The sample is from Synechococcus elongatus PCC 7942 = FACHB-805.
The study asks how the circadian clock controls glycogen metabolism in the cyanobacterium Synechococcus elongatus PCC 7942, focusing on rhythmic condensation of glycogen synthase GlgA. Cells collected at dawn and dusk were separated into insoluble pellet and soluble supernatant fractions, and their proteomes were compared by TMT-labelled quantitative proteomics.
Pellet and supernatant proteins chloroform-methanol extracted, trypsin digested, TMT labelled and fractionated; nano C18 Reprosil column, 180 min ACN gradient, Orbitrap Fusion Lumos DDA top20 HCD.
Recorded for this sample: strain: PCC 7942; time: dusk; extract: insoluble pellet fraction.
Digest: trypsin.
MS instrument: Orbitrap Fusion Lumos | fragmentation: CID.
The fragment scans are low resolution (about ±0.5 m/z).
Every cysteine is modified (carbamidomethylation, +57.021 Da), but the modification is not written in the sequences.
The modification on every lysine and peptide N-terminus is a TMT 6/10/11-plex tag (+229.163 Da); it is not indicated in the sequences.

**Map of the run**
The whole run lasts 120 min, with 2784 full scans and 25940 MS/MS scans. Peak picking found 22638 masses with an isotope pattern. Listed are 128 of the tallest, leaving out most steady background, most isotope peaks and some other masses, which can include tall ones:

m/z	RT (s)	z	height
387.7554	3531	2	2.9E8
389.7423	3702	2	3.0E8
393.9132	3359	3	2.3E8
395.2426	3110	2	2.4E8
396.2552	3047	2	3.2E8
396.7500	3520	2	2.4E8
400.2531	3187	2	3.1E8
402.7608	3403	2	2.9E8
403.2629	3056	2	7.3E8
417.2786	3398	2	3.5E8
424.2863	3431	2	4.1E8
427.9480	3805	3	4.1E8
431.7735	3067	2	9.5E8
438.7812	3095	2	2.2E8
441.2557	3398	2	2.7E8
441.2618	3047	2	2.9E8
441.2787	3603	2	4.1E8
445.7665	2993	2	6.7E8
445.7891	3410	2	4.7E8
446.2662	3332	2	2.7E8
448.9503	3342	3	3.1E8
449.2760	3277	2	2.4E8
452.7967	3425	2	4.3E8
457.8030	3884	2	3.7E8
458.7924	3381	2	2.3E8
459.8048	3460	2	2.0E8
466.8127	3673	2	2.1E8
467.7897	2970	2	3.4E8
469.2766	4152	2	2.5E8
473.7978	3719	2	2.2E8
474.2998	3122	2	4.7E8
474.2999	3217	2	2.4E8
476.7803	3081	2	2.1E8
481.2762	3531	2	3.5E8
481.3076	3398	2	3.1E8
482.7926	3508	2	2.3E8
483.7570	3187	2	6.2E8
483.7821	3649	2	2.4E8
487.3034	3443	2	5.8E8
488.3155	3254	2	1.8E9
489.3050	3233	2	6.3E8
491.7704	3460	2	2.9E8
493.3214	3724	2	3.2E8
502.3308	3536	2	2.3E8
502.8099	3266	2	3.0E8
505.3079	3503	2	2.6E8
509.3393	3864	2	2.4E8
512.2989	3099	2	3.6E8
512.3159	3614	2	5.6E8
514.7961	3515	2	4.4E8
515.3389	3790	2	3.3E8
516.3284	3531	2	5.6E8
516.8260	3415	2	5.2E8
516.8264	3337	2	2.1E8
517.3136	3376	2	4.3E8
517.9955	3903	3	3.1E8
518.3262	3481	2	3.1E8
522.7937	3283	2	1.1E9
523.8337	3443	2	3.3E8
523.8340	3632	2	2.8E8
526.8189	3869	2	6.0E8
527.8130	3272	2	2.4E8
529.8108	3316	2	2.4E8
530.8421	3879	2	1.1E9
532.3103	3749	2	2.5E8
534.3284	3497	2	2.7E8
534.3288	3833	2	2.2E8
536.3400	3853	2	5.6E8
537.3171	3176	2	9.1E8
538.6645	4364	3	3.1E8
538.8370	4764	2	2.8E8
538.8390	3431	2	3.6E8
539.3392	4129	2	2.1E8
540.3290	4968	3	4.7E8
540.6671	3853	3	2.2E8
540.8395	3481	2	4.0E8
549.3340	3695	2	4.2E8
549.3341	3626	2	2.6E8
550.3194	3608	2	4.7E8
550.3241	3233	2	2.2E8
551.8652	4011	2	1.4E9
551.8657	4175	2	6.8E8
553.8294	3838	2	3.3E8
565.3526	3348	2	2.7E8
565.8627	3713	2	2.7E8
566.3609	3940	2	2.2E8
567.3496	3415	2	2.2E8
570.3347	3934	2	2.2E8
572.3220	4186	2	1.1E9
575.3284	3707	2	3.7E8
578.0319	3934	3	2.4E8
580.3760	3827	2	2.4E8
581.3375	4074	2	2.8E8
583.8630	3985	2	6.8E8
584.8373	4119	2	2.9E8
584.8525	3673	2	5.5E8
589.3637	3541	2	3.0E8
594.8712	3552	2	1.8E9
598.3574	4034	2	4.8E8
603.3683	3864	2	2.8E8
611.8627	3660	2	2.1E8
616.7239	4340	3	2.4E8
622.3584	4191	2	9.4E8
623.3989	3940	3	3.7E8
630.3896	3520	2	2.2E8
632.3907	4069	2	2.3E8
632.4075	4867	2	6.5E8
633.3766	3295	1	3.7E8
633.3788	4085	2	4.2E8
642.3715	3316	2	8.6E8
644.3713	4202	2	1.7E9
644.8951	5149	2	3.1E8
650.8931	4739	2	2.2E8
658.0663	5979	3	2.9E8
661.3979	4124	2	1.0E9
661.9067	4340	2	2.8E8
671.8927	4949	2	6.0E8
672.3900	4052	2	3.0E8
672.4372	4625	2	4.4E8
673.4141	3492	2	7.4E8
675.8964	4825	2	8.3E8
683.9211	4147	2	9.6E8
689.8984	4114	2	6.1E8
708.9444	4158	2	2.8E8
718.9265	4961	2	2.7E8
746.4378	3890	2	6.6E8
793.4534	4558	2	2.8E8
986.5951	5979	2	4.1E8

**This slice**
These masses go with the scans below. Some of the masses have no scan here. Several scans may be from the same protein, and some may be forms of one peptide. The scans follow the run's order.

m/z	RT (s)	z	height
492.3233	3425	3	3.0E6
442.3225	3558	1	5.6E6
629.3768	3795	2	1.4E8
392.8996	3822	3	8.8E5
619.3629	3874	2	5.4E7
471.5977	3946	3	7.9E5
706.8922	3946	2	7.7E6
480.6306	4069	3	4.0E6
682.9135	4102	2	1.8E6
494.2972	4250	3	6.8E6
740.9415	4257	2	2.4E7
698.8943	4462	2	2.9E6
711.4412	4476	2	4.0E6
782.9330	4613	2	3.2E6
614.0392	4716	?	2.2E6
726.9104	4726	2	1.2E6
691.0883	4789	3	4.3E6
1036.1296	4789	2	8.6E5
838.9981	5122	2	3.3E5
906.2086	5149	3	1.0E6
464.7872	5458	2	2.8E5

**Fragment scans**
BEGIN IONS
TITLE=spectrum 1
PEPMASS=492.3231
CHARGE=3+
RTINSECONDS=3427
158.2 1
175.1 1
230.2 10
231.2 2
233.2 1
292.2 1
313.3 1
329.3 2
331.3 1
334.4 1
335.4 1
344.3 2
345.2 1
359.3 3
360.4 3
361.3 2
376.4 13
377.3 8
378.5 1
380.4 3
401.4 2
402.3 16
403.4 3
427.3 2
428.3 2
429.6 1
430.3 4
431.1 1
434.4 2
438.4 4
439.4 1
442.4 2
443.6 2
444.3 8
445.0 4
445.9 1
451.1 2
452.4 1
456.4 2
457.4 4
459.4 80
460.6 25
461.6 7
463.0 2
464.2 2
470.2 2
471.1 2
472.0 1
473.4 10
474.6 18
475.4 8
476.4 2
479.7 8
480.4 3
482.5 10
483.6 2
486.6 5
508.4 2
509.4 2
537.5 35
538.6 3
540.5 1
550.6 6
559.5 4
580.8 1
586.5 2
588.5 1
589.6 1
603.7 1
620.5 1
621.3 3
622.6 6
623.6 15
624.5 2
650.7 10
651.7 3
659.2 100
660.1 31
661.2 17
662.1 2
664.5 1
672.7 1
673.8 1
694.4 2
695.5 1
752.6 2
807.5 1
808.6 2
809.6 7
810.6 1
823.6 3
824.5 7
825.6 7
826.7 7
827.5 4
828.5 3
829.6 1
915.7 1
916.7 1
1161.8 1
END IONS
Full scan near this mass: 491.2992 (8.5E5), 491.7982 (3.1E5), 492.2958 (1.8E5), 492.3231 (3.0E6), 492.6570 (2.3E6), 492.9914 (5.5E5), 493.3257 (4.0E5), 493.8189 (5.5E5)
Interpreted peaks: y1 +K = 376.4 | y5²⁺ = 537.5 | b2 +GD = 402.3 | b3²⁺ +K = 380.4 | b4²⁺ +Q = 444.3 | b6²⁺ +VI = 550.6 | b2 13C = 403.4
Putative peptide: GDKQVIK
Reliability: 90%

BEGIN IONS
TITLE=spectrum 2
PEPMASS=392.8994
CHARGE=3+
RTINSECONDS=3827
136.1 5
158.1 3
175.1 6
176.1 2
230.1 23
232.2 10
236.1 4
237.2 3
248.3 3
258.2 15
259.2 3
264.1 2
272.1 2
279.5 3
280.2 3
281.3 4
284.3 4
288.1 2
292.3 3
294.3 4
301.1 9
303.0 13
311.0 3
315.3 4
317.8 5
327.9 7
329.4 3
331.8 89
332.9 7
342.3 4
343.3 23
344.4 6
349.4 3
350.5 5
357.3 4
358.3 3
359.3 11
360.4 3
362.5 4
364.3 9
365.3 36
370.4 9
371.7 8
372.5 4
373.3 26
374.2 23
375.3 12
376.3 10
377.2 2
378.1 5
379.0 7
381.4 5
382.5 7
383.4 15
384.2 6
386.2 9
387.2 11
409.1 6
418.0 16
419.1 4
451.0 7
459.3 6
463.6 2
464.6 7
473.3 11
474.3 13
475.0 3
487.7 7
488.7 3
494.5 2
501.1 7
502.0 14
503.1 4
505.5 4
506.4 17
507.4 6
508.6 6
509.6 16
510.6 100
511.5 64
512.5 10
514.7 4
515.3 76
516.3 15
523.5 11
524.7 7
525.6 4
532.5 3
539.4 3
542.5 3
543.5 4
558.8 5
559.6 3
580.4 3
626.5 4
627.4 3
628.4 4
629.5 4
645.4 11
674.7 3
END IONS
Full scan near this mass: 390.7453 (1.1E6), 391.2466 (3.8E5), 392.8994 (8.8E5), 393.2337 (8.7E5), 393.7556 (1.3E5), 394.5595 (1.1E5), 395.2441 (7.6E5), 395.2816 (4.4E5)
Interpreted peaks: y1 +R = 175.1 | y2 +G = 232.2 | y4 +PW = 515.3 | y4²⁺ = 258.2 | b1 +I = 343.3 | b2 +Y = 506.4 | b3²⁺ +R = 331.8 | b5²⁺ +PW = 473.3 | b6²⁺ +G = 502.0 | b3-NH3 = 645.4 | y6²⁺ or y3 = 418.0 | prec-H2O³⁺ = 387.2 | imm. Y = 136.1 | b2 13C = 507.4 | y4 13C = 516.3
Putative peptide: IYRPWGR
Reliability: 99%

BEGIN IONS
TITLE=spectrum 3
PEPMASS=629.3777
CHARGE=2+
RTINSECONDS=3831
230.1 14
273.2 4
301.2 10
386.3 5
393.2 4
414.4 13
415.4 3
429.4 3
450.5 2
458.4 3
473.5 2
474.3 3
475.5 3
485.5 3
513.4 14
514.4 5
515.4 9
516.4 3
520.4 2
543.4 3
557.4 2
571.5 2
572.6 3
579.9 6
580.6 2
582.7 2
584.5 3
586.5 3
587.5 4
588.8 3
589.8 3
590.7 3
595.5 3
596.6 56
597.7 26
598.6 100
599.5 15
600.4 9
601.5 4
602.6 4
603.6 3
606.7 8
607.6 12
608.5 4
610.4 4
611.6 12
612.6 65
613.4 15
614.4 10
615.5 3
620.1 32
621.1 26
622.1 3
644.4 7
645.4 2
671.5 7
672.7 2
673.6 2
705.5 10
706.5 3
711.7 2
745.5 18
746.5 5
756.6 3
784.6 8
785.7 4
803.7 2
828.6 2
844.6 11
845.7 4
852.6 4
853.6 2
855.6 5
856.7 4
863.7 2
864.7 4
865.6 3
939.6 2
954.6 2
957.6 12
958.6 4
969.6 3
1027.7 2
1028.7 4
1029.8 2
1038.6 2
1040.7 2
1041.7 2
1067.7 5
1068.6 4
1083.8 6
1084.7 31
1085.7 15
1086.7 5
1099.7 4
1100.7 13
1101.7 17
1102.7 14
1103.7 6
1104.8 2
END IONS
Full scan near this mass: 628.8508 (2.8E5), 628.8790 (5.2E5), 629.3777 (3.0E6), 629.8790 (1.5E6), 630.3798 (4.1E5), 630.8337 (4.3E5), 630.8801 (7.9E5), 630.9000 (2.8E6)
Interpreted peaks: y4 = 474.3 | y6 +GI = 644.4 | y7 +T = 745.5 | y8 +V = 844.6 | y9 +L = 957.6 | b1 +A = 301.2 | b2 +L = 414.4 | b3 +V = 513.4 | b5 +TG = 671.5 | b6 +I = 784.6 | b7 +A = 855.6 | b8 +N = 969.6 | b9 +N = 1083.8 | y9-H2O = 939.6 | a1 = 273.2 | a3 = 485.5 | a4 = 586.5 | a6 = 756.6 | prec-H2O²⁺ = 620.1 | b2 13C = 415.4 | b3 13C = 514.4 | y6 13C = 645.4 | b5 13C = 672.7 | y7 13C = 746.5 | b6 13C = 785.7 | y8 13C = 845.7 | y9 13C = 958.6
Putative peptide: ALVTGIANNR
Reliability: 99%

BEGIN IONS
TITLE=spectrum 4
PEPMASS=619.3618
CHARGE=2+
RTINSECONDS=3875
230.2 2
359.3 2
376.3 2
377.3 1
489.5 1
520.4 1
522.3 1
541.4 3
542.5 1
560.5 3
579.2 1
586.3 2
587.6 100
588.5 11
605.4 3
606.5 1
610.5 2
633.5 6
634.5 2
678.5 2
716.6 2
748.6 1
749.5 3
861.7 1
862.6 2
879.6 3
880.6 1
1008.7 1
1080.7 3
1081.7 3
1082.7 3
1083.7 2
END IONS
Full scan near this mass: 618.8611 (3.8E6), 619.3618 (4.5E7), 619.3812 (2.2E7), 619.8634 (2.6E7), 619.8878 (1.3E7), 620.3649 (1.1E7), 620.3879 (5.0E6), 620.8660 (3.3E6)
Interpreted peaks: y1 +K = 376.3 | y3 +SG = 520.4 | y4 +L = 633.5 | b3 +M(ox)LD = 605.4 | y1-NH3 = 359.3 | b3-H2O = 587.6 | prec-H2O²⁺ = 610.5 | b3-H2O 13C = 588.5 | b3 13C = 606.5 | y4 13C = 634.5
Putative peptide: M(ox)LDLSGK
Reliability: 90%

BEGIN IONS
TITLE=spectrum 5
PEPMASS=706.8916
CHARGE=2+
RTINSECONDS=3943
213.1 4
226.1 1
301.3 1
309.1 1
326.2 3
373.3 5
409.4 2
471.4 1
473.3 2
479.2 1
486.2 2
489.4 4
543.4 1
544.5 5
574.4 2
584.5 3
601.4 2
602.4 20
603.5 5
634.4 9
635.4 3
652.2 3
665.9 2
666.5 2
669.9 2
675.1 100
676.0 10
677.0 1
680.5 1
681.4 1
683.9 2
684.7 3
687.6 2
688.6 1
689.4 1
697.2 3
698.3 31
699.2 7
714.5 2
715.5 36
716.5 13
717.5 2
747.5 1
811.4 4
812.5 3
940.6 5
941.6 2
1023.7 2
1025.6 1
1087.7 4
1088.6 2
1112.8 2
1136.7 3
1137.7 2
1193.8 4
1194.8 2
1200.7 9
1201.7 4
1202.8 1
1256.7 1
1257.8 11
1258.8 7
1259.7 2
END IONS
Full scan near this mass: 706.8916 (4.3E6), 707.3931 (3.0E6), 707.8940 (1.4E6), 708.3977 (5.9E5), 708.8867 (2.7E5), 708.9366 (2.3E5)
Interpreted peaks: y2 +GH = 213.1 | y3 +I = 326.2 | y4 +M(ox) = 473.3 | y7 +LPQ = 811.4 | b3 +AST = 489.4 | b4 +I = 602.4 | b5 +L = 715.5 | b7 +PQ = 940.6 | b8 +M(ox) = 1087.7 | b9 +I = 1200.7 | b10 +G = 1257.8 | b4-H2O = 584.5 | a4 = 574.4 | b4 13C = 603.5 | b5 13C = 716.5 | b7 13C = 941.6 | b8 13C = 1088.6 | b9 13C = 1201.7 | b10 13C = 1258.8
Putative peptide: ASTILPQM(ox)IGH
Reliability: 99%

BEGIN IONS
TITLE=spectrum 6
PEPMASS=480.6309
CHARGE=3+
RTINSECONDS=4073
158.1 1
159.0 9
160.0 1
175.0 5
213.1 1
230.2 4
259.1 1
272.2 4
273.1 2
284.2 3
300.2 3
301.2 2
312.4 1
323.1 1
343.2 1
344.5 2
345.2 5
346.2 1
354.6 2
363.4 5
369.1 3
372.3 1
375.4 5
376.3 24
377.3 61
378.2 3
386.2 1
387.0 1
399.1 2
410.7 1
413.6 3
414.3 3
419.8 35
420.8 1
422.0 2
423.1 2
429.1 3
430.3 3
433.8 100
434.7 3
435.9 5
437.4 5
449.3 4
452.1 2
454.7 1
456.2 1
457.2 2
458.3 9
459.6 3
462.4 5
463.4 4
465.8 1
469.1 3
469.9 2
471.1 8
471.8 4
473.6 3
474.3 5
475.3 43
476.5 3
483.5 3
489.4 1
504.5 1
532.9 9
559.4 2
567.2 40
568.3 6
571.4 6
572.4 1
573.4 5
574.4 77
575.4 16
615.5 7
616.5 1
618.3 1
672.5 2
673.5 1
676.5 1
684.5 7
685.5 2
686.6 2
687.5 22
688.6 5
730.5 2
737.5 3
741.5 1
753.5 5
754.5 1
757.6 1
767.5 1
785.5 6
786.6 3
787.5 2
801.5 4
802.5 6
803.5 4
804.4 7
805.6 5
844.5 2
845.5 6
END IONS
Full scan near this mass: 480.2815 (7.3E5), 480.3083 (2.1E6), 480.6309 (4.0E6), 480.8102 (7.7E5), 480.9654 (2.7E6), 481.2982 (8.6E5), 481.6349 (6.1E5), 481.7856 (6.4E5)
Interpreted peaks: y1 +K = 376.3 | y2 +V = 475.3 | y3 +V = 574.4 | y4 +I = 687.5 | b2 +AE = 430.3 | b3 +H = 567.2 | b4 +W = 753.5 | b4²⁺ = 377.3 | b5²⁺ +I = 433.8 | b7²⁺ +VV = 532.9 | y2-NH3 = 458.3 | imm. W = 159.0 | y2 13C = 476.5 | b3 13C = 568.3 | y3 13C = 575.4 | y4 13C = 688.6 | b4 13C = 754.5
Putative peptide: AEHWIVVK
Reliability: 99%

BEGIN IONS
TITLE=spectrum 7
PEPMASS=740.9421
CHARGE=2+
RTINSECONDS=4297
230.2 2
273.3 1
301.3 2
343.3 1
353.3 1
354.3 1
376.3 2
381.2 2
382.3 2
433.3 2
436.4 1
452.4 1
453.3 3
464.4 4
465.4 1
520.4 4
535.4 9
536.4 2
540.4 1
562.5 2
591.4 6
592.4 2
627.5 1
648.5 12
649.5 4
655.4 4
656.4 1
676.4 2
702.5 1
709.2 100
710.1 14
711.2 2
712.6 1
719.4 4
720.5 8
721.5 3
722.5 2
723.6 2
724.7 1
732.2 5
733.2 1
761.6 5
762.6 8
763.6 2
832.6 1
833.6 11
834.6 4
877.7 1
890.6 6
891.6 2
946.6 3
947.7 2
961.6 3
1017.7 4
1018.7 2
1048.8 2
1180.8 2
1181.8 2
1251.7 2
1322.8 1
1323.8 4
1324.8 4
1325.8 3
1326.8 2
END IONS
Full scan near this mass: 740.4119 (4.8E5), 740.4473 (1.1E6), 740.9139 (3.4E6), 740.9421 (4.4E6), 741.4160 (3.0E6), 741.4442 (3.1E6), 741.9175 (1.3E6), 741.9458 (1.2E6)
Interpreted peaks: y1 +K = 376.3 | y2 +G = 433.3 | y3 +S = 520.4 | y4 +A = 591.4 | y5 +E = 720.5 | y6 +I = 833.6 | y7 +I = 946.6 | y8 +A = 1017.7 | y9 +Y = 1180.8 | b1 +A = 301.3 | b2 +Y = 464.4 | b3 +A = 535.4 | b4 +I = 648.5 | b5 +I = 761.6 | b6 +E = 890.6 | b7 +A = 961.6 | prec-H2O²⁺ = 732.2 | b2 13C = 465.4 | b3 13C = 536.4 | y4 13C = 592.4 | b4 13C = 649.5 | y5 13C = 721.5 | y6 13C = 834.6 | b6 13C = 891.6 | y7 13C = 947.7 | y8 13C = 1018.7 | y9 13C = 1181.8
Putative peptide: AYAIIEASGK
Reliability: 99%

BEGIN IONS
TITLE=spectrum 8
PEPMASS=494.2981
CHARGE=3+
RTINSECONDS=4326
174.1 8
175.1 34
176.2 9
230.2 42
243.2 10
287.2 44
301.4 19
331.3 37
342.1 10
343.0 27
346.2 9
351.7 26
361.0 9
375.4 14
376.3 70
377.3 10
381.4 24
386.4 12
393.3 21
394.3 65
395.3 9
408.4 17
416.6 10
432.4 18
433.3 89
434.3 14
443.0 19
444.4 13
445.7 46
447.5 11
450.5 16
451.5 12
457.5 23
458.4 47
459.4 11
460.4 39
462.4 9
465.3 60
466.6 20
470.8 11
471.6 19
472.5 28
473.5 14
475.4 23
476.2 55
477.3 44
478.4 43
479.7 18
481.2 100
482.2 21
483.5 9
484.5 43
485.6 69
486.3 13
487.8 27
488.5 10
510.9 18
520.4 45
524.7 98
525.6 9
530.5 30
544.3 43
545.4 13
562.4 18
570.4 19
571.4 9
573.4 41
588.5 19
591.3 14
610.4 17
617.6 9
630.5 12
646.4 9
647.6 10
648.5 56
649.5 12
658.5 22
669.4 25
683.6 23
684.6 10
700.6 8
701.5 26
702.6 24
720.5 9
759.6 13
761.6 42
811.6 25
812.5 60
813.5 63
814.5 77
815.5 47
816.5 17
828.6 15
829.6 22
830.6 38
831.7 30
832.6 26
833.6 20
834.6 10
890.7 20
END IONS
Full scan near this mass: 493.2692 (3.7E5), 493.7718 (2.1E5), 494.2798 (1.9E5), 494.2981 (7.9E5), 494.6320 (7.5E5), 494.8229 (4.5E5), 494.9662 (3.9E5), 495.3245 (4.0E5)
Same neutral mass as scan 7, in a different charge state and at about the same time. Recurring here: scan 7's b1, b4, b5, b6, y1, y2, y3 and y5.
Interpreted peaks: y1 +K = 376.3 | y2 +G = 433.3 | y3 +S = 520.4 | y5 +EA = 720.5 | y5²⁺ = 361.0 | b1 +A = 301.4 | b4 +YAI = 648.5 | b5 +I = 761.6 | b5²⁺ = 381.4 | b6 +E = 890.7 | b6²⁺ = 445.7 | b7²⁺ +A = 481.2 | b8²⁺ +S = 524.7 | b9-H2O²⁺ = 544.3 | y1 13C = 377.3 | y2 13C = 434.3 | b4 13C = 649.5
Putative peptide: AYAIIEASGK
Reliability: 99%

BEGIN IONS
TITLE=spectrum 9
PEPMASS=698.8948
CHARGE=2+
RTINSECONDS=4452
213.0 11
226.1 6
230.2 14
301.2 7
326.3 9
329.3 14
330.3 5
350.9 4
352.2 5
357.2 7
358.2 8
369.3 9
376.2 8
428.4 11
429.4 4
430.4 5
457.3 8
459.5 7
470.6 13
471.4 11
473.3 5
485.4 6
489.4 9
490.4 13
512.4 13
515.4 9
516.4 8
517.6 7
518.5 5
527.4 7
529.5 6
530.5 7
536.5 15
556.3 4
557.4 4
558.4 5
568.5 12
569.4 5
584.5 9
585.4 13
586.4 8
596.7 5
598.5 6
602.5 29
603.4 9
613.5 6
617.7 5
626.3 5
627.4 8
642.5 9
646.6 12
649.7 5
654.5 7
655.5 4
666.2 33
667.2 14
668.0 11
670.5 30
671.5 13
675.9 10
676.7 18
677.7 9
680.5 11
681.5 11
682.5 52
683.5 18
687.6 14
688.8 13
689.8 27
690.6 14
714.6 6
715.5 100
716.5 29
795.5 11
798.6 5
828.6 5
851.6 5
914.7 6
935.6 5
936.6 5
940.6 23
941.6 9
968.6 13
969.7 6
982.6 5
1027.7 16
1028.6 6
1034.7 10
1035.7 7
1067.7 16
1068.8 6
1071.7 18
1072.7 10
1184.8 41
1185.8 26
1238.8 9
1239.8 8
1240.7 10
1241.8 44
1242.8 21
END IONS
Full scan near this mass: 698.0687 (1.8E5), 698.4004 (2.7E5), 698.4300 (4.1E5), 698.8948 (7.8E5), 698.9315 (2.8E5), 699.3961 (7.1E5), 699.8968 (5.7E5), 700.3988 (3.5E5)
Against scan 5, the neutral mass is about 15.99 Da lighter. The peaks in common include scan 5's b3, b4, b5, b7 and y3. Shifted by that mass: that scan's b8 to 1071.7, b9 to 1184.8, b10 to 1241.8, y4 to 457.3, y7 to 795.5.
Interpreted peaks: y3 +IGH = 326.3 | y4 +M = 457.3 | y5 +Q = 585.4 | y6 +P = 682.5 | y7 +L = 795.5 | b1 +A = 301.2 | b3 +ST = 489.4 | b4 +I = 602.5 | b5 +L = 715.5 | b7 +PQ = 940.6 | b8 +M = 1071.7 | b9 +I = 1184.8 | b10 +G = 1241.8 | b4-H2O = 584.5 | a5 = 687.6 | b4 13C = 603.4 | y6 13C = 683.5 | b5 13C = 716.5 | b7 13C = 941.6 | b8 13C = 1072.7 | b9 13C = 1185.8 | b10 13C = 1242.8
Putative peptide: ASTILPQMIGH
Reliability: 99%

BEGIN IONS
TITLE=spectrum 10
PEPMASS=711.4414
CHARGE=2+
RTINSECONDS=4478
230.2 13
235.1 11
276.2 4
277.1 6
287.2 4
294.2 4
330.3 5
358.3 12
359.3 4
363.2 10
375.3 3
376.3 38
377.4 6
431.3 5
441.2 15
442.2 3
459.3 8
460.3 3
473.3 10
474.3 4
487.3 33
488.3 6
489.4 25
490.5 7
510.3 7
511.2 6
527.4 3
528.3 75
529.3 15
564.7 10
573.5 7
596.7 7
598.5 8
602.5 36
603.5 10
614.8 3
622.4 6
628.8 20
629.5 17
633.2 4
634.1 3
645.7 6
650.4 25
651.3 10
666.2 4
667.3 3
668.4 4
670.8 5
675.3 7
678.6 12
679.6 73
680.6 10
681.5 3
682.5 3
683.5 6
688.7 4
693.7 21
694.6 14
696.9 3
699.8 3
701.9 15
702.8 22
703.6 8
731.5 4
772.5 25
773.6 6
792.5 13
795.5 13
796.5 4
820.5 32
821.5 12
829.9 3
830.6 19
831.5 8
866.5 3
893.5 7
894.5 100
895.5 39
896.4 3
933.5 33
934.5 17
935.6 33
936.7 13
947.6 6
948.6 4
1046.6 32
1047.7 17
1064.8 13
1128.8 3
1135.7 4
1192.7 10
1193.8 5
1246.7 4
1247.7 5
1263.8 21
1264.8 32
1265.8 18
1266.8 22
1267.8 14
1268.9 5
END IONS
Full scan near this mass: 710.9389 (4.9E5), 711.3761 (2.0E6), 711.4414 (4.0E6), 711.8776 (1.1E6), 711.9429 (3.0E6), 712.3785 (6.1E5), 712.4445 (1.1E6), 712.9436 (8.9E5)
Interpreted peaks: y1 +K = 376.3 | y2 +I = 489.4 | y3 +L = 602.5 | y5 +GI = 772.5 | y6 +Y = 935.6 | y7 +E = 1064.8 | y8 +A = 1135.7 | b1 +G = 287.2 | b2 +A = 358.3 | b3 +E = 487.3 | b4 +Y = 650.4 | b6 +GI = 820.5 | b7 +L = 933.5 | b8 +I = 1046.6 | a2 = 330.3 | a3 = 459.3 | prec-H2O²⁺ = 702.8 | y1 13C = 377.4 | b3 13C = 488.3 | y2 13C = 490.5 | y3 13C = 603.5 | b4 13C = 651.3 | y5 13C = 773.6 | b6 13C = 821.5 | b7 13C = 934.5 | y6 13C = 936.7
Putative peptide: GAEYGILIK
Reliability: 99%

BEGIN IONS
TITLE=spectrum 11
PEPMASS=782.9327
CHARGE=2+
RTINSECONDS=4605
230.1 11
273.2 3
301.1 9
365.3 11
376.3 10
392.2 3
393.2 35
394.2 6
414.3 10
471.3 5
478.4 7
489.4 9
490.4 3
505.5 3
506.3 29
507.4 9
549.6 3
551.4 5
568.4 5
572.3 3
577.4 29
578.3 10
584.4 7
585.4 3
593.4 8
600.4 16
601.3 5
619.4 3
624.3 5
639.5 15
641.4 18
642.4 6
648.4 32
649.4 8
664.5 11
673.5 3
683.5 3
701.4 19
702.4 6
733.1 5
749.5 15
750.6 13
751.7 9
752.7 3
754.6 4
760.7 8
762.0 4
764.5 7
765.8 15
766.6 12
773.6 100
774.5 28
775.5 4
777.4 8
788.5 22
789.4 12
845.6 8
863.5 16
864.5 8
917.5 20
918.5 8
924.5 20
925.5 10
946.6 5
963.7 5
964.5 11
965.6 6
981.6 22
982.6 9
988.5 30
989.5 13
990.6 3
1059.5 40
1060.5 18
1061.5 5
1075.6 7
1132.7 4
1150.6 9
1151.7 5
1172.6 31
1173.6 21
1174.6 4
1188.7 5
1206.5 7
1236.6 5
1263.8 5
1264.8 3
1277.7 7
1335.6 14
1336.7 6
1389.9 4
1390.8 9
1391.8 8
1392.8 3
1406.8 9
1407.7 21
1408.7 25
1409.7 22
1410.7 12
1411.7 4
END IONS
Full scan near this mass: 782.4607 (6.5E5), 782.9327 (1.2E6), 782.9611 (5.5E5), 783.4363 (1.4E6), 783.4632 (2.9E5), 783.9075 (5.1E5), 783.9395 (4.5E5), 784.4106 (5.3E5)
Interpreted peaks: y5 = 584.4 | y6 +G = 641.4 | y7 +F = 788.5 | y8 +E = 917.5 | y9 +A = 988.5 | y10 +A = 1059.5 | y11 +L = 1172.6 | b1 +Y = 393.2 | b2 +L = 506.3 | b3 +A = 577.4 | b4 +A = 648.4 | b5 +E = 777.4 | b6 +F = 924.5 | b7 +G = 981.6 | b10 +PQA = 1277.7 | b11 +I = 1390.8 | y6-NH3 = 624.3 | b7-H2O = 963.7 | b9-H2O = 1188.7 | a1 = 365.3 | a2 = 478.4 | a5 = 749.5 | prec-H2O²⁺ = 773.6 | b1 13C = 394.2 | b2 13C = 507.4 | b3 13C = 578.3 | y5 13C = 585.4 | y6 13C = 642.4 | b4 13C = 649.4 | y7 13C = 789.4 | y8 13C = 918.5 | b6 13C = 925.5 | b7 13C = 982.6 | y9 13C = 989.5 | y10 13C = 1060.5 | y11 13C = 1173.6 | b11 13C = 1391.8
Putative peptide: YLAAEFGPQAIR
Reliability: 90%

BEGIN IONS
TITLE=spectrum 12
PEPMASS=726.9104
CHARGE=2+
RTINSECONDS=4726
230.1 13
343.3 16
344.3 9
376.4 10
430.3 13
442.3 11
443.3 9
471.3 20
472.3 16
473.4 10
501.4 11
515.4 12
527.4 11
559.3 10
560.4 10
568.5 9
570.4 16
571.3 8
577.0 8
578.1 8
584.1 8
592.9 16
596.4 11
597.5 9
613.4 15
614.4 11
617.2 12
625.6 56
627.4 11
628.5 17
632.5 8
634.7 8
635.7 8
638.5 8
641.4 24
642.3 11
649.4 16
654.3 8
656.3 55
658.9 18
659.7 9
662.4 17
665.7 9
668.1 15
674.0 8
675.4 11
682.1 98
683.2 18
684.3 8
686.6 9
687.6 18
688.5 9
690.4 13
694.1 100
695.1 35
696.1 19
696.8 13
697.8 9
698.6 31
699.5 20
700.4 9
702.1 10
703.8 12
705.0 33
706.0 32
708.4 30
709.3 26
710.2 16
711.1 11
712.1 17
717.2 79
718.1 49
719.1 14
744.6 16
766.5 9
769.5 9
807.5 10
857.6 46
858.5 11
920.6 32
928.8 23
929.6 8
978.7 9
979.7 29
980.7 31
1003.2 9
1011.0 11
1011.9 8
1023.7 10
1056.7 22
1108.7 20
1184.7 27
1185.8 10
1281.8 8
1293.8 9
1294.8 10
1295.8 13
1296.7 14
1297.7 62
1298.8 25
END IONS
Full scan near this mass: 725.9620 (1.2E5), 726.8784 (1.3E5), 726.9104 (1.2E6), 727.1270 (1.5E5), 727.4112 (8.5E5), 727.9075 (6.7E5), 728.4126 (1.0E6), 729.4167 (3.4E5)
Interpreted peaks: y5 = 596.4 | y7 +GI = 766.5 | y9 +AW = 1023.7 | b2 +SI = 430.3 | b3 +A = 501.4 | b4 +W = 687.6 | b6 +GI = 857.6 | b8 +AQ = 1056.7 | b9 +Q = 1184.7 | b10 +L = 1297.7 | b4 13C = 688.5 | b6 13C = 858.5 | b9 13C = 1185.8 | b10 13C = 1298.8
Putative peptide: SIAWGIAQQLH
Reliability: 90%

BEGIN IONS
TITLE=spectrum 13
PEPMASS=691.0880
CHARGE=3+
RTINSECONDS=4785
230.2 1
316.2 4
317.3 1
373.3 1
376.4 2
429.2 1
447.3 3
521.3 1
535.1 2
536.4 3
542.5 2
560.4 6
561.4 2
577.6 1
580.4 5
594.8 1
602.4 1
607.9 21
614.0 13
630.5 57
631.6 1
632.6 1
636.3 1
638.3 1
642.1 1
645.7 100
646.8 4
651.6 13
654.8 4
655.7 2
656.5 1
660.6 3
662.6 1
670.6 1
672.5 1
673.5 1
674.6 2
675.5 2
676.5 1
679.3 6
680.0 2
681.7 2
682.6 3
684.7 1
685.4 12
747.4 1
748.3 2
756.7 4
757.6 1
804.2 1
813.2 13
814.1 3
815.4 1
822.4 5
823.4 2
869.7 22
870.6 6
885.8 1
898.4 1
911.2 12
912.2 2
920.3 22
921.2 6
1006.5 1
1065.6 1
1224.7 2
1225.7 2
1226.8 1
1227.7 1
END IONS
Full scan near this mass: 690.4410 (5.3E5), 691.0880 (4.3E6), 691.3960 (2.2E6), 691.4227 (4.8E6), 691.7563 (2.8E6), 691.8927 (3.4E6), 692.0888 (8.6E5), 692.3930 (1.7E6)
Interpreted peaks: y4 = 447.3 | y5 +I = 560.4 | b6²⁺ = 535.1 | b11²⁺ = 756.7 | b12²⁺ +I = 813.2 | b13²⁺ +L = 869.7 | b14²⁺ +T = 920.3 | y3-H2O = 316.2 | y6-NH3 = 630.5 | b9-H2O²⁺ = 675.5 | b14-H2O²⁺ = 911.2 | prec-H2O³⁺ = 685.4 | y5 13C = 561.4 | y6-NH3 13C = 631.6
Putative peptide: ASKPLLNQGGSILTLT
Reliability: 99%

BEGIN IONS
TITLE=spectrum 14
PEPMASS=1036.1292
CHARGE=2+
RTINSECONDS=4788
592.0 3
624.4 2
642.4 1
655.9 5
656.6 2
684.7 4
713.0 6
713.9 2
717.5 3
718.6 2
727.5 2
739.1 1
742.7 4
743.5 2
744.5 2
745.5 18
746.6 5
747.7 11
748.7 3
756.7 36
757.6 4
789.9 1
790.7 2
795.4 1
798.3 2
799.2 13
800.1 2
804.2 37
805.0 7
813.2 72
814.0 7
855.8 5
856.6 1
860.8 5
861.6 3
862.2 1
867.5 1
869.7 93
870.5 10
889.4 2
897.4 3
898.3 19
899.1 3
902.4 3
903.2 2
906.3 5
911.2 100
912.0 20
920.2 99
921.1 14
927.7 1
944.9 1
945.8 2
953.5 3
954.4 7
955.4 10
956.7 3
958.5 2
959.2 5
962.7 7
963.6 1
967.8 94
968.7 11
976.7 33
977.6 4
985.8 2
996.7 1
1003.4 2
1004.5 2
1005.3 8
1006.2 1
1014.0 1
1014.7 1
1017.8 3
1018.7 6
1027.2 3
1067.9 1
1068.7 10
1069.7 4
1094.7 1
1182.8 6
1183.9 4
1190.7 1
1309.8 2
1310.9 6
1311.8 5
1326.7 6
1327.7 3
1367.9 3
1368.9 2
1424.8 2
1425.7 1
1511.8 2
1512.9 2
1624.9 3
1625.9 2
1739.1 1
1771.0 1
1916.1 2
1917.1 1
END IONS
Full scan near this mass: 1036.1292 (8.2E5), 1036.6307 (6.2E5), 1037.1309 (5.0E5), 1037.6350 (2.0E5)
The same neutral mass as scan 13, at another charge and at about the same time. The peaks in common include that scan's b11²⁺, b12²⁺, b13²⁺ and b14²⁺.
Interpreted peaks: y13 = 1326.7 | b3 +ASK = 745.5 | b5 +PL = 955.4 | b6 +L = 1068.7 | b7 +N = 1182.8 | b8 +Q = 1310.9 | b9 +G = 1367.9 | b10 +G = 1424.8 | b11 +S = 1511.8 | b11²⁺ = 756.7 | b12 +I = 1624.9 | b12²⁺ = 813.2 | b13²⁺ +L = 869.7 | b14²⁺ +T = 920.2 | b15²⁺ +L = 976.7 | b11-H2O²⁺ = 747.7 | b12-H2O²⁺ = 804.2 | b14-H2O²⁺ = 911.2 | b15-H2O²⁺ = 967.8 | a3 = 717.5 | prec-H2O²⁺ = 1027.2 | b3 13C = 746.6 | b6 13C = 1069.7 | b7 13C = 1183.9 | b8 13C = 1311.8 | y13 13C = 1327.7 | b9 13C = 1368.9 | b10 13C = 1425.7 | b11 13C = 1512.9 | b12 13C = 1625.9
Putative peptide: ASKPLLNQGGSILTLT
Reliability: 99%

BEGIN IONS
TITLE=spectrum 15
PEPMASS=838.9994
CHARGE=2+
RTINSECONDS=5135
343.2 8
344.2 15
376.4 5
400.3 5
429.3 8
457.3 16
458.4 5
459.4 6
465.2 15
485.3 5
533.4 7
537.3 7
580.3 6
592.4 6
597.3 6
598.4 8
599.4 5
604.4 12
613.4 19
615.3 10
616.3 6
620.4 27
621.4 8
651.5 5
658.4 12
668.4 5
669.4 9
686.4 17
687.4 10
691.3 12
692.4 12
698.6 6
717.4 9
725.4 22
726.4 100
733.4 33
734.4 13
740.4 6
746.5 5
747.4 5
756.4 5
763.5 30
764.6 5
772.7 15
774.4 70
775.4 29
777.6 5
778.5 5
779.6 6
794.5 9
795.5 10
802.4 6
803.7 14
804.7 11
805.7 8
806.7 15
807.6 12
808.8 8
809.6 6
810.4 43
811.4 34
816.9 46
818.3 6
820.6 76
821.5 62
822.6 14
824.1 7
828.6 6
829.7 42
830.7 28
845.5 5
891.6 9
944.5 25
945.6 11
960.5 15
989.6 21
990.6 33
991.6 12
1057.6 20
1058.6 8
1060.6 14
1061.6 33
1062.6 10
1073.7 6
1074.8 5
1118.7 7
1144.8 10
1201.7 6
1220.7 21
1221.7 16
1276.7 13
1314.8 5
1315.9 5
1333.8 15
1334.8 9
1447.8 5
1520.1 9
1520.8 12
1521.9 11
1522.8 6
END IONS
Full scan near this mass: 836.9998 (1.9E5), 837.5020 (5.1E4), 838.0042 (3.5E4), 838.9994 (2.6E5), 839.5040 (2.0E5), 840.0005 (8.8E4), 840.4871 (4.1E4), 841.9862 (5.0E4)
Interpreted peaks: y5 = 533.4 | y6 +A = 604.4 | y7 +L = 717.4 | y8 +Q = 845.5 | y9 +V = 944.5 | y10 +I = 1057.6 | y11 +Y = 1220.7 | y12 +L = 1333.8 | b1 +N = 344.2 | b2 +L = 457.3 | b3 +Y = 620.4 | b4 +I = 733.4 | b6 +VQ = 960.5 | b7 +L = 1073.7 | b8 +A = 1144.8 | b9 +G = 1201.7 | b10 +I = 1314.8 | y12-H2O = 1315.9 | a2 = 429.3 | a3 = 592.4 | prec-H2O²⁺ = 829.7 | b2 13C = 458.4 | b3 13C = 621.4 | b4 13C = 734.4 | y9 13C = 945.6 | y10 13C = 1058.6 | b7 13C = 1074.8 | y11 13C = 1221.7 | y12 13C = 1334.8
Putative peptide: NLYIVQLAGITSR
Reliability: 99%

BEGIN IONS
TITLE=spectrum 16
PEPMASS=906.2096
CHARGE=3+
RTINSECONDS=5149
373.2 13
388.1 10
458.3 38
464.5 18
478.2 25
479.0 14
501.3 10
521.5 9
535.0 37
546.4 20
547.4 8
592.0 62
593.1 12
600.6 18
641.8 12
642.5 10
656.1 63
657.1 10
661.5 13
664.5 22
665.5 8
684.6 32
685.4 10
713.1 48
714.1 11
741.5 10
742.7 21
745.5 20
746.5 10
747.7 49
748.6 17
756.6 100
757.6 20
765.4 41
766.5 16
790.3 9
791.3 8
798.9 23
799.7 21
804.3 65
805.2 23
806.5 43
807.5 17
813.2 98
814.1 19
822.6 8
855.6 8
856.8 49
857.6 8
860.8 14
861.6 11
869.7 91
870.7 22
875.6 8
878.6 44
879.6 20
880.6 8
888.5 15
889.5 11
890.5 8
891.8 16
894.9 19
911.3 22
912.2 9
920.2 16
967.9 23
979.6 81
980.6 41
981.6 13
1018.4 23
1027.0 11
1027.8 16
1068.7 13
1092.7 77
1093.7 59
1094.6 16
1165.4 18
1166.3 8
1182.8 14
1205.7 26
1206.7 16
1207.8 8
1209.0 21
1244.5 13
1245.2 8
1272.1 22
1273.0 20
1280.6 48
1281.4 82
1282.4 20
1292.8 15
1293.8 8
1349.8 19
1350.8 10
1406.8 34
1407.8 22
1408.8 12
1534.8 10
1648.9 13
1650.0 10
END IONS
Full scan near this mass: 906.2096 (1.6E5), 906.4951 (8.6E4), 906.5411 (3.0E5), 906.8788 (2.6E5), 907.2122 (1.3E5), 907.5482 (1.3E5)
Against scan 14, the neutral mass is about 645.36 Da heavier. The peaks in common include scan 14's b3, b6, b7, b11²⁺, b12²⁺, b13²⁺ and b14²⁺.
Interpreted peaks: y5 = 501.3 | y6 +Y = 664.5 | y7 +T = 765.4 | y8 +L = 878.6 | y9 +T = 979.6 | y10 +L = 1092.7 | y11 +I = 1205.7 | y12 +S = 1292.8 | y13 +G = 1349.8 | y14 +G = 1406.8 | y15 +Q = 1534.8 | y16 +N = 1648.9 | y21²⁺ = 1209.0 | y21³⁺ = 806.5 | b3 +ASK = 745.5 | b6 +PLL = 1068.7 | b6²⁺ = 535.0 | b7 +N = 1182.8 | b7²⁺ = 592.0 | b8²⁺ +Q = 656.1 | b9²⁺ +G = 684.6 | b10²⁺ +G = 713.1 | b11²⁺ +S = 756.6 | b12²⁺ +I = 813.2 | b13²⁺ +L = 869.7 | b14²⁺ +T = 920.2 | b21²⁺ = 1272.1 | b11-H2O²⁺ = 747.7 | y4 or b2 = 388.1 | y20²⁺ or b18²⁺ = 1165.4 | y6 13C = 665.5 | b3 13C = 746.5 | y7 13C = 766.5 | y8 13C = 879.6 | y9 13C = 980.6 | y10 13C = 1093.7 | y11 13C = 1206.7 | y14 13C = 1407.8 | y16 13C = 1650.0
Putative peptide: ASKPLLNQGGSILTLTYLGGVR
Reliability: 99%

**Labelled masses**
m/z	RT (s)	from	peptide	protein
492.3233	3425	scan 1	GDKQVIK	rpsS
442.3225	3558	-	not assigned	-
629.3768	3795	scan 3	ALVTGIANNR	Enoyl-[acyl-carrier-protein] reductase [NADH] (Q31S11)
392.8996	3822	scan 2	IYRPWGR	mannose-1-phosphate guanylyltransferase (Q31MT1)
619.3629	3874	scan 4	M(ox)LDLSGK	Enoyl-[acyl-carrier-protein] reductase [NADH] (Q31S11)
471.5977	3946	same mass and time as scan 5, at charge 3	ASTILPQM(ox)IGH	rpsS
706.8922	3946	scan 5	ASTILPQM(ox)IGH	rpsS
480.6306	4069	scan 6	AEHWIVVK	mannose-1-phosphate guanylyltransferase (Q31MT1)
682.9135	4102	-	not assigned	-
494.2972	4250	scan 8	AYAIIEASGK	rplU
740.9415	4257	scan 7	AYAIIEASGK	rplU
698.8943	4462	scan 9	ASTILPQMIGH	rpsS
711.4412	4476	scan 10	GAEYGILIK	pacS
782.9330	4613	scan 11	YLAAEFGPQAIR	Enoyl-[acyl-carrier-protein] reductase [NADH] (Q31S11)
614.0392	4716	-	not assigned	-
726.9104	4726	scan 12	SIAWGIAQQLH	Enoyl-[acyl-carrier-protein] reductase [NADH] (Q31S11)
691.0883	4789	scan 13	ASKPLLNQGGSILTLT	Enoyl-[acyl-carrier-protein] reductase [NADH] (Q31S11)
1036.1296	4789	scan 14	ASKPLLNQGGSILTLT	Enoyl-[acyl-carrier-protein] reductase [NADH] (Q31S11)
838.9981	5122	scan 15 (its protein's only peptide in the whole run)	NLYIVQLAGITSR	rimM (rests on one peptide)
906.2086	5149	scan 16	ASKPLLNQGGSILTLTYLGGVR	Enoyl-[acyl-carrier-protein] reductase [NADH] (Q31S11)
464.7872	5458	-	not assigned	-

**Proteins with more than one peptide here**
- Scans 1, 5 and 9: 2 peptides of Small ribosomal subunit protein uS19 (rpsS, Q31L11). These scans cover residues 26-32 and 37-47 of its 91 residues.
- Scans 2 and 6: 2 peptides of mannose-1-phosphate guanylyltransferase (Synpcc7942_1608, Q31MT1). These scans cover residues 360-366 and 398-405 of its 469 residues.
- Scans 3, 4, 11, 12, 13, 14 and 16: 6 peptides of Enoyl-[acyl-carrier-protein] reductase [NADH] (Synpcc7942_0126, Q31S11). These scans cover residues 1-7, 9-29, 132-153 and 174-185 of its 258 residues.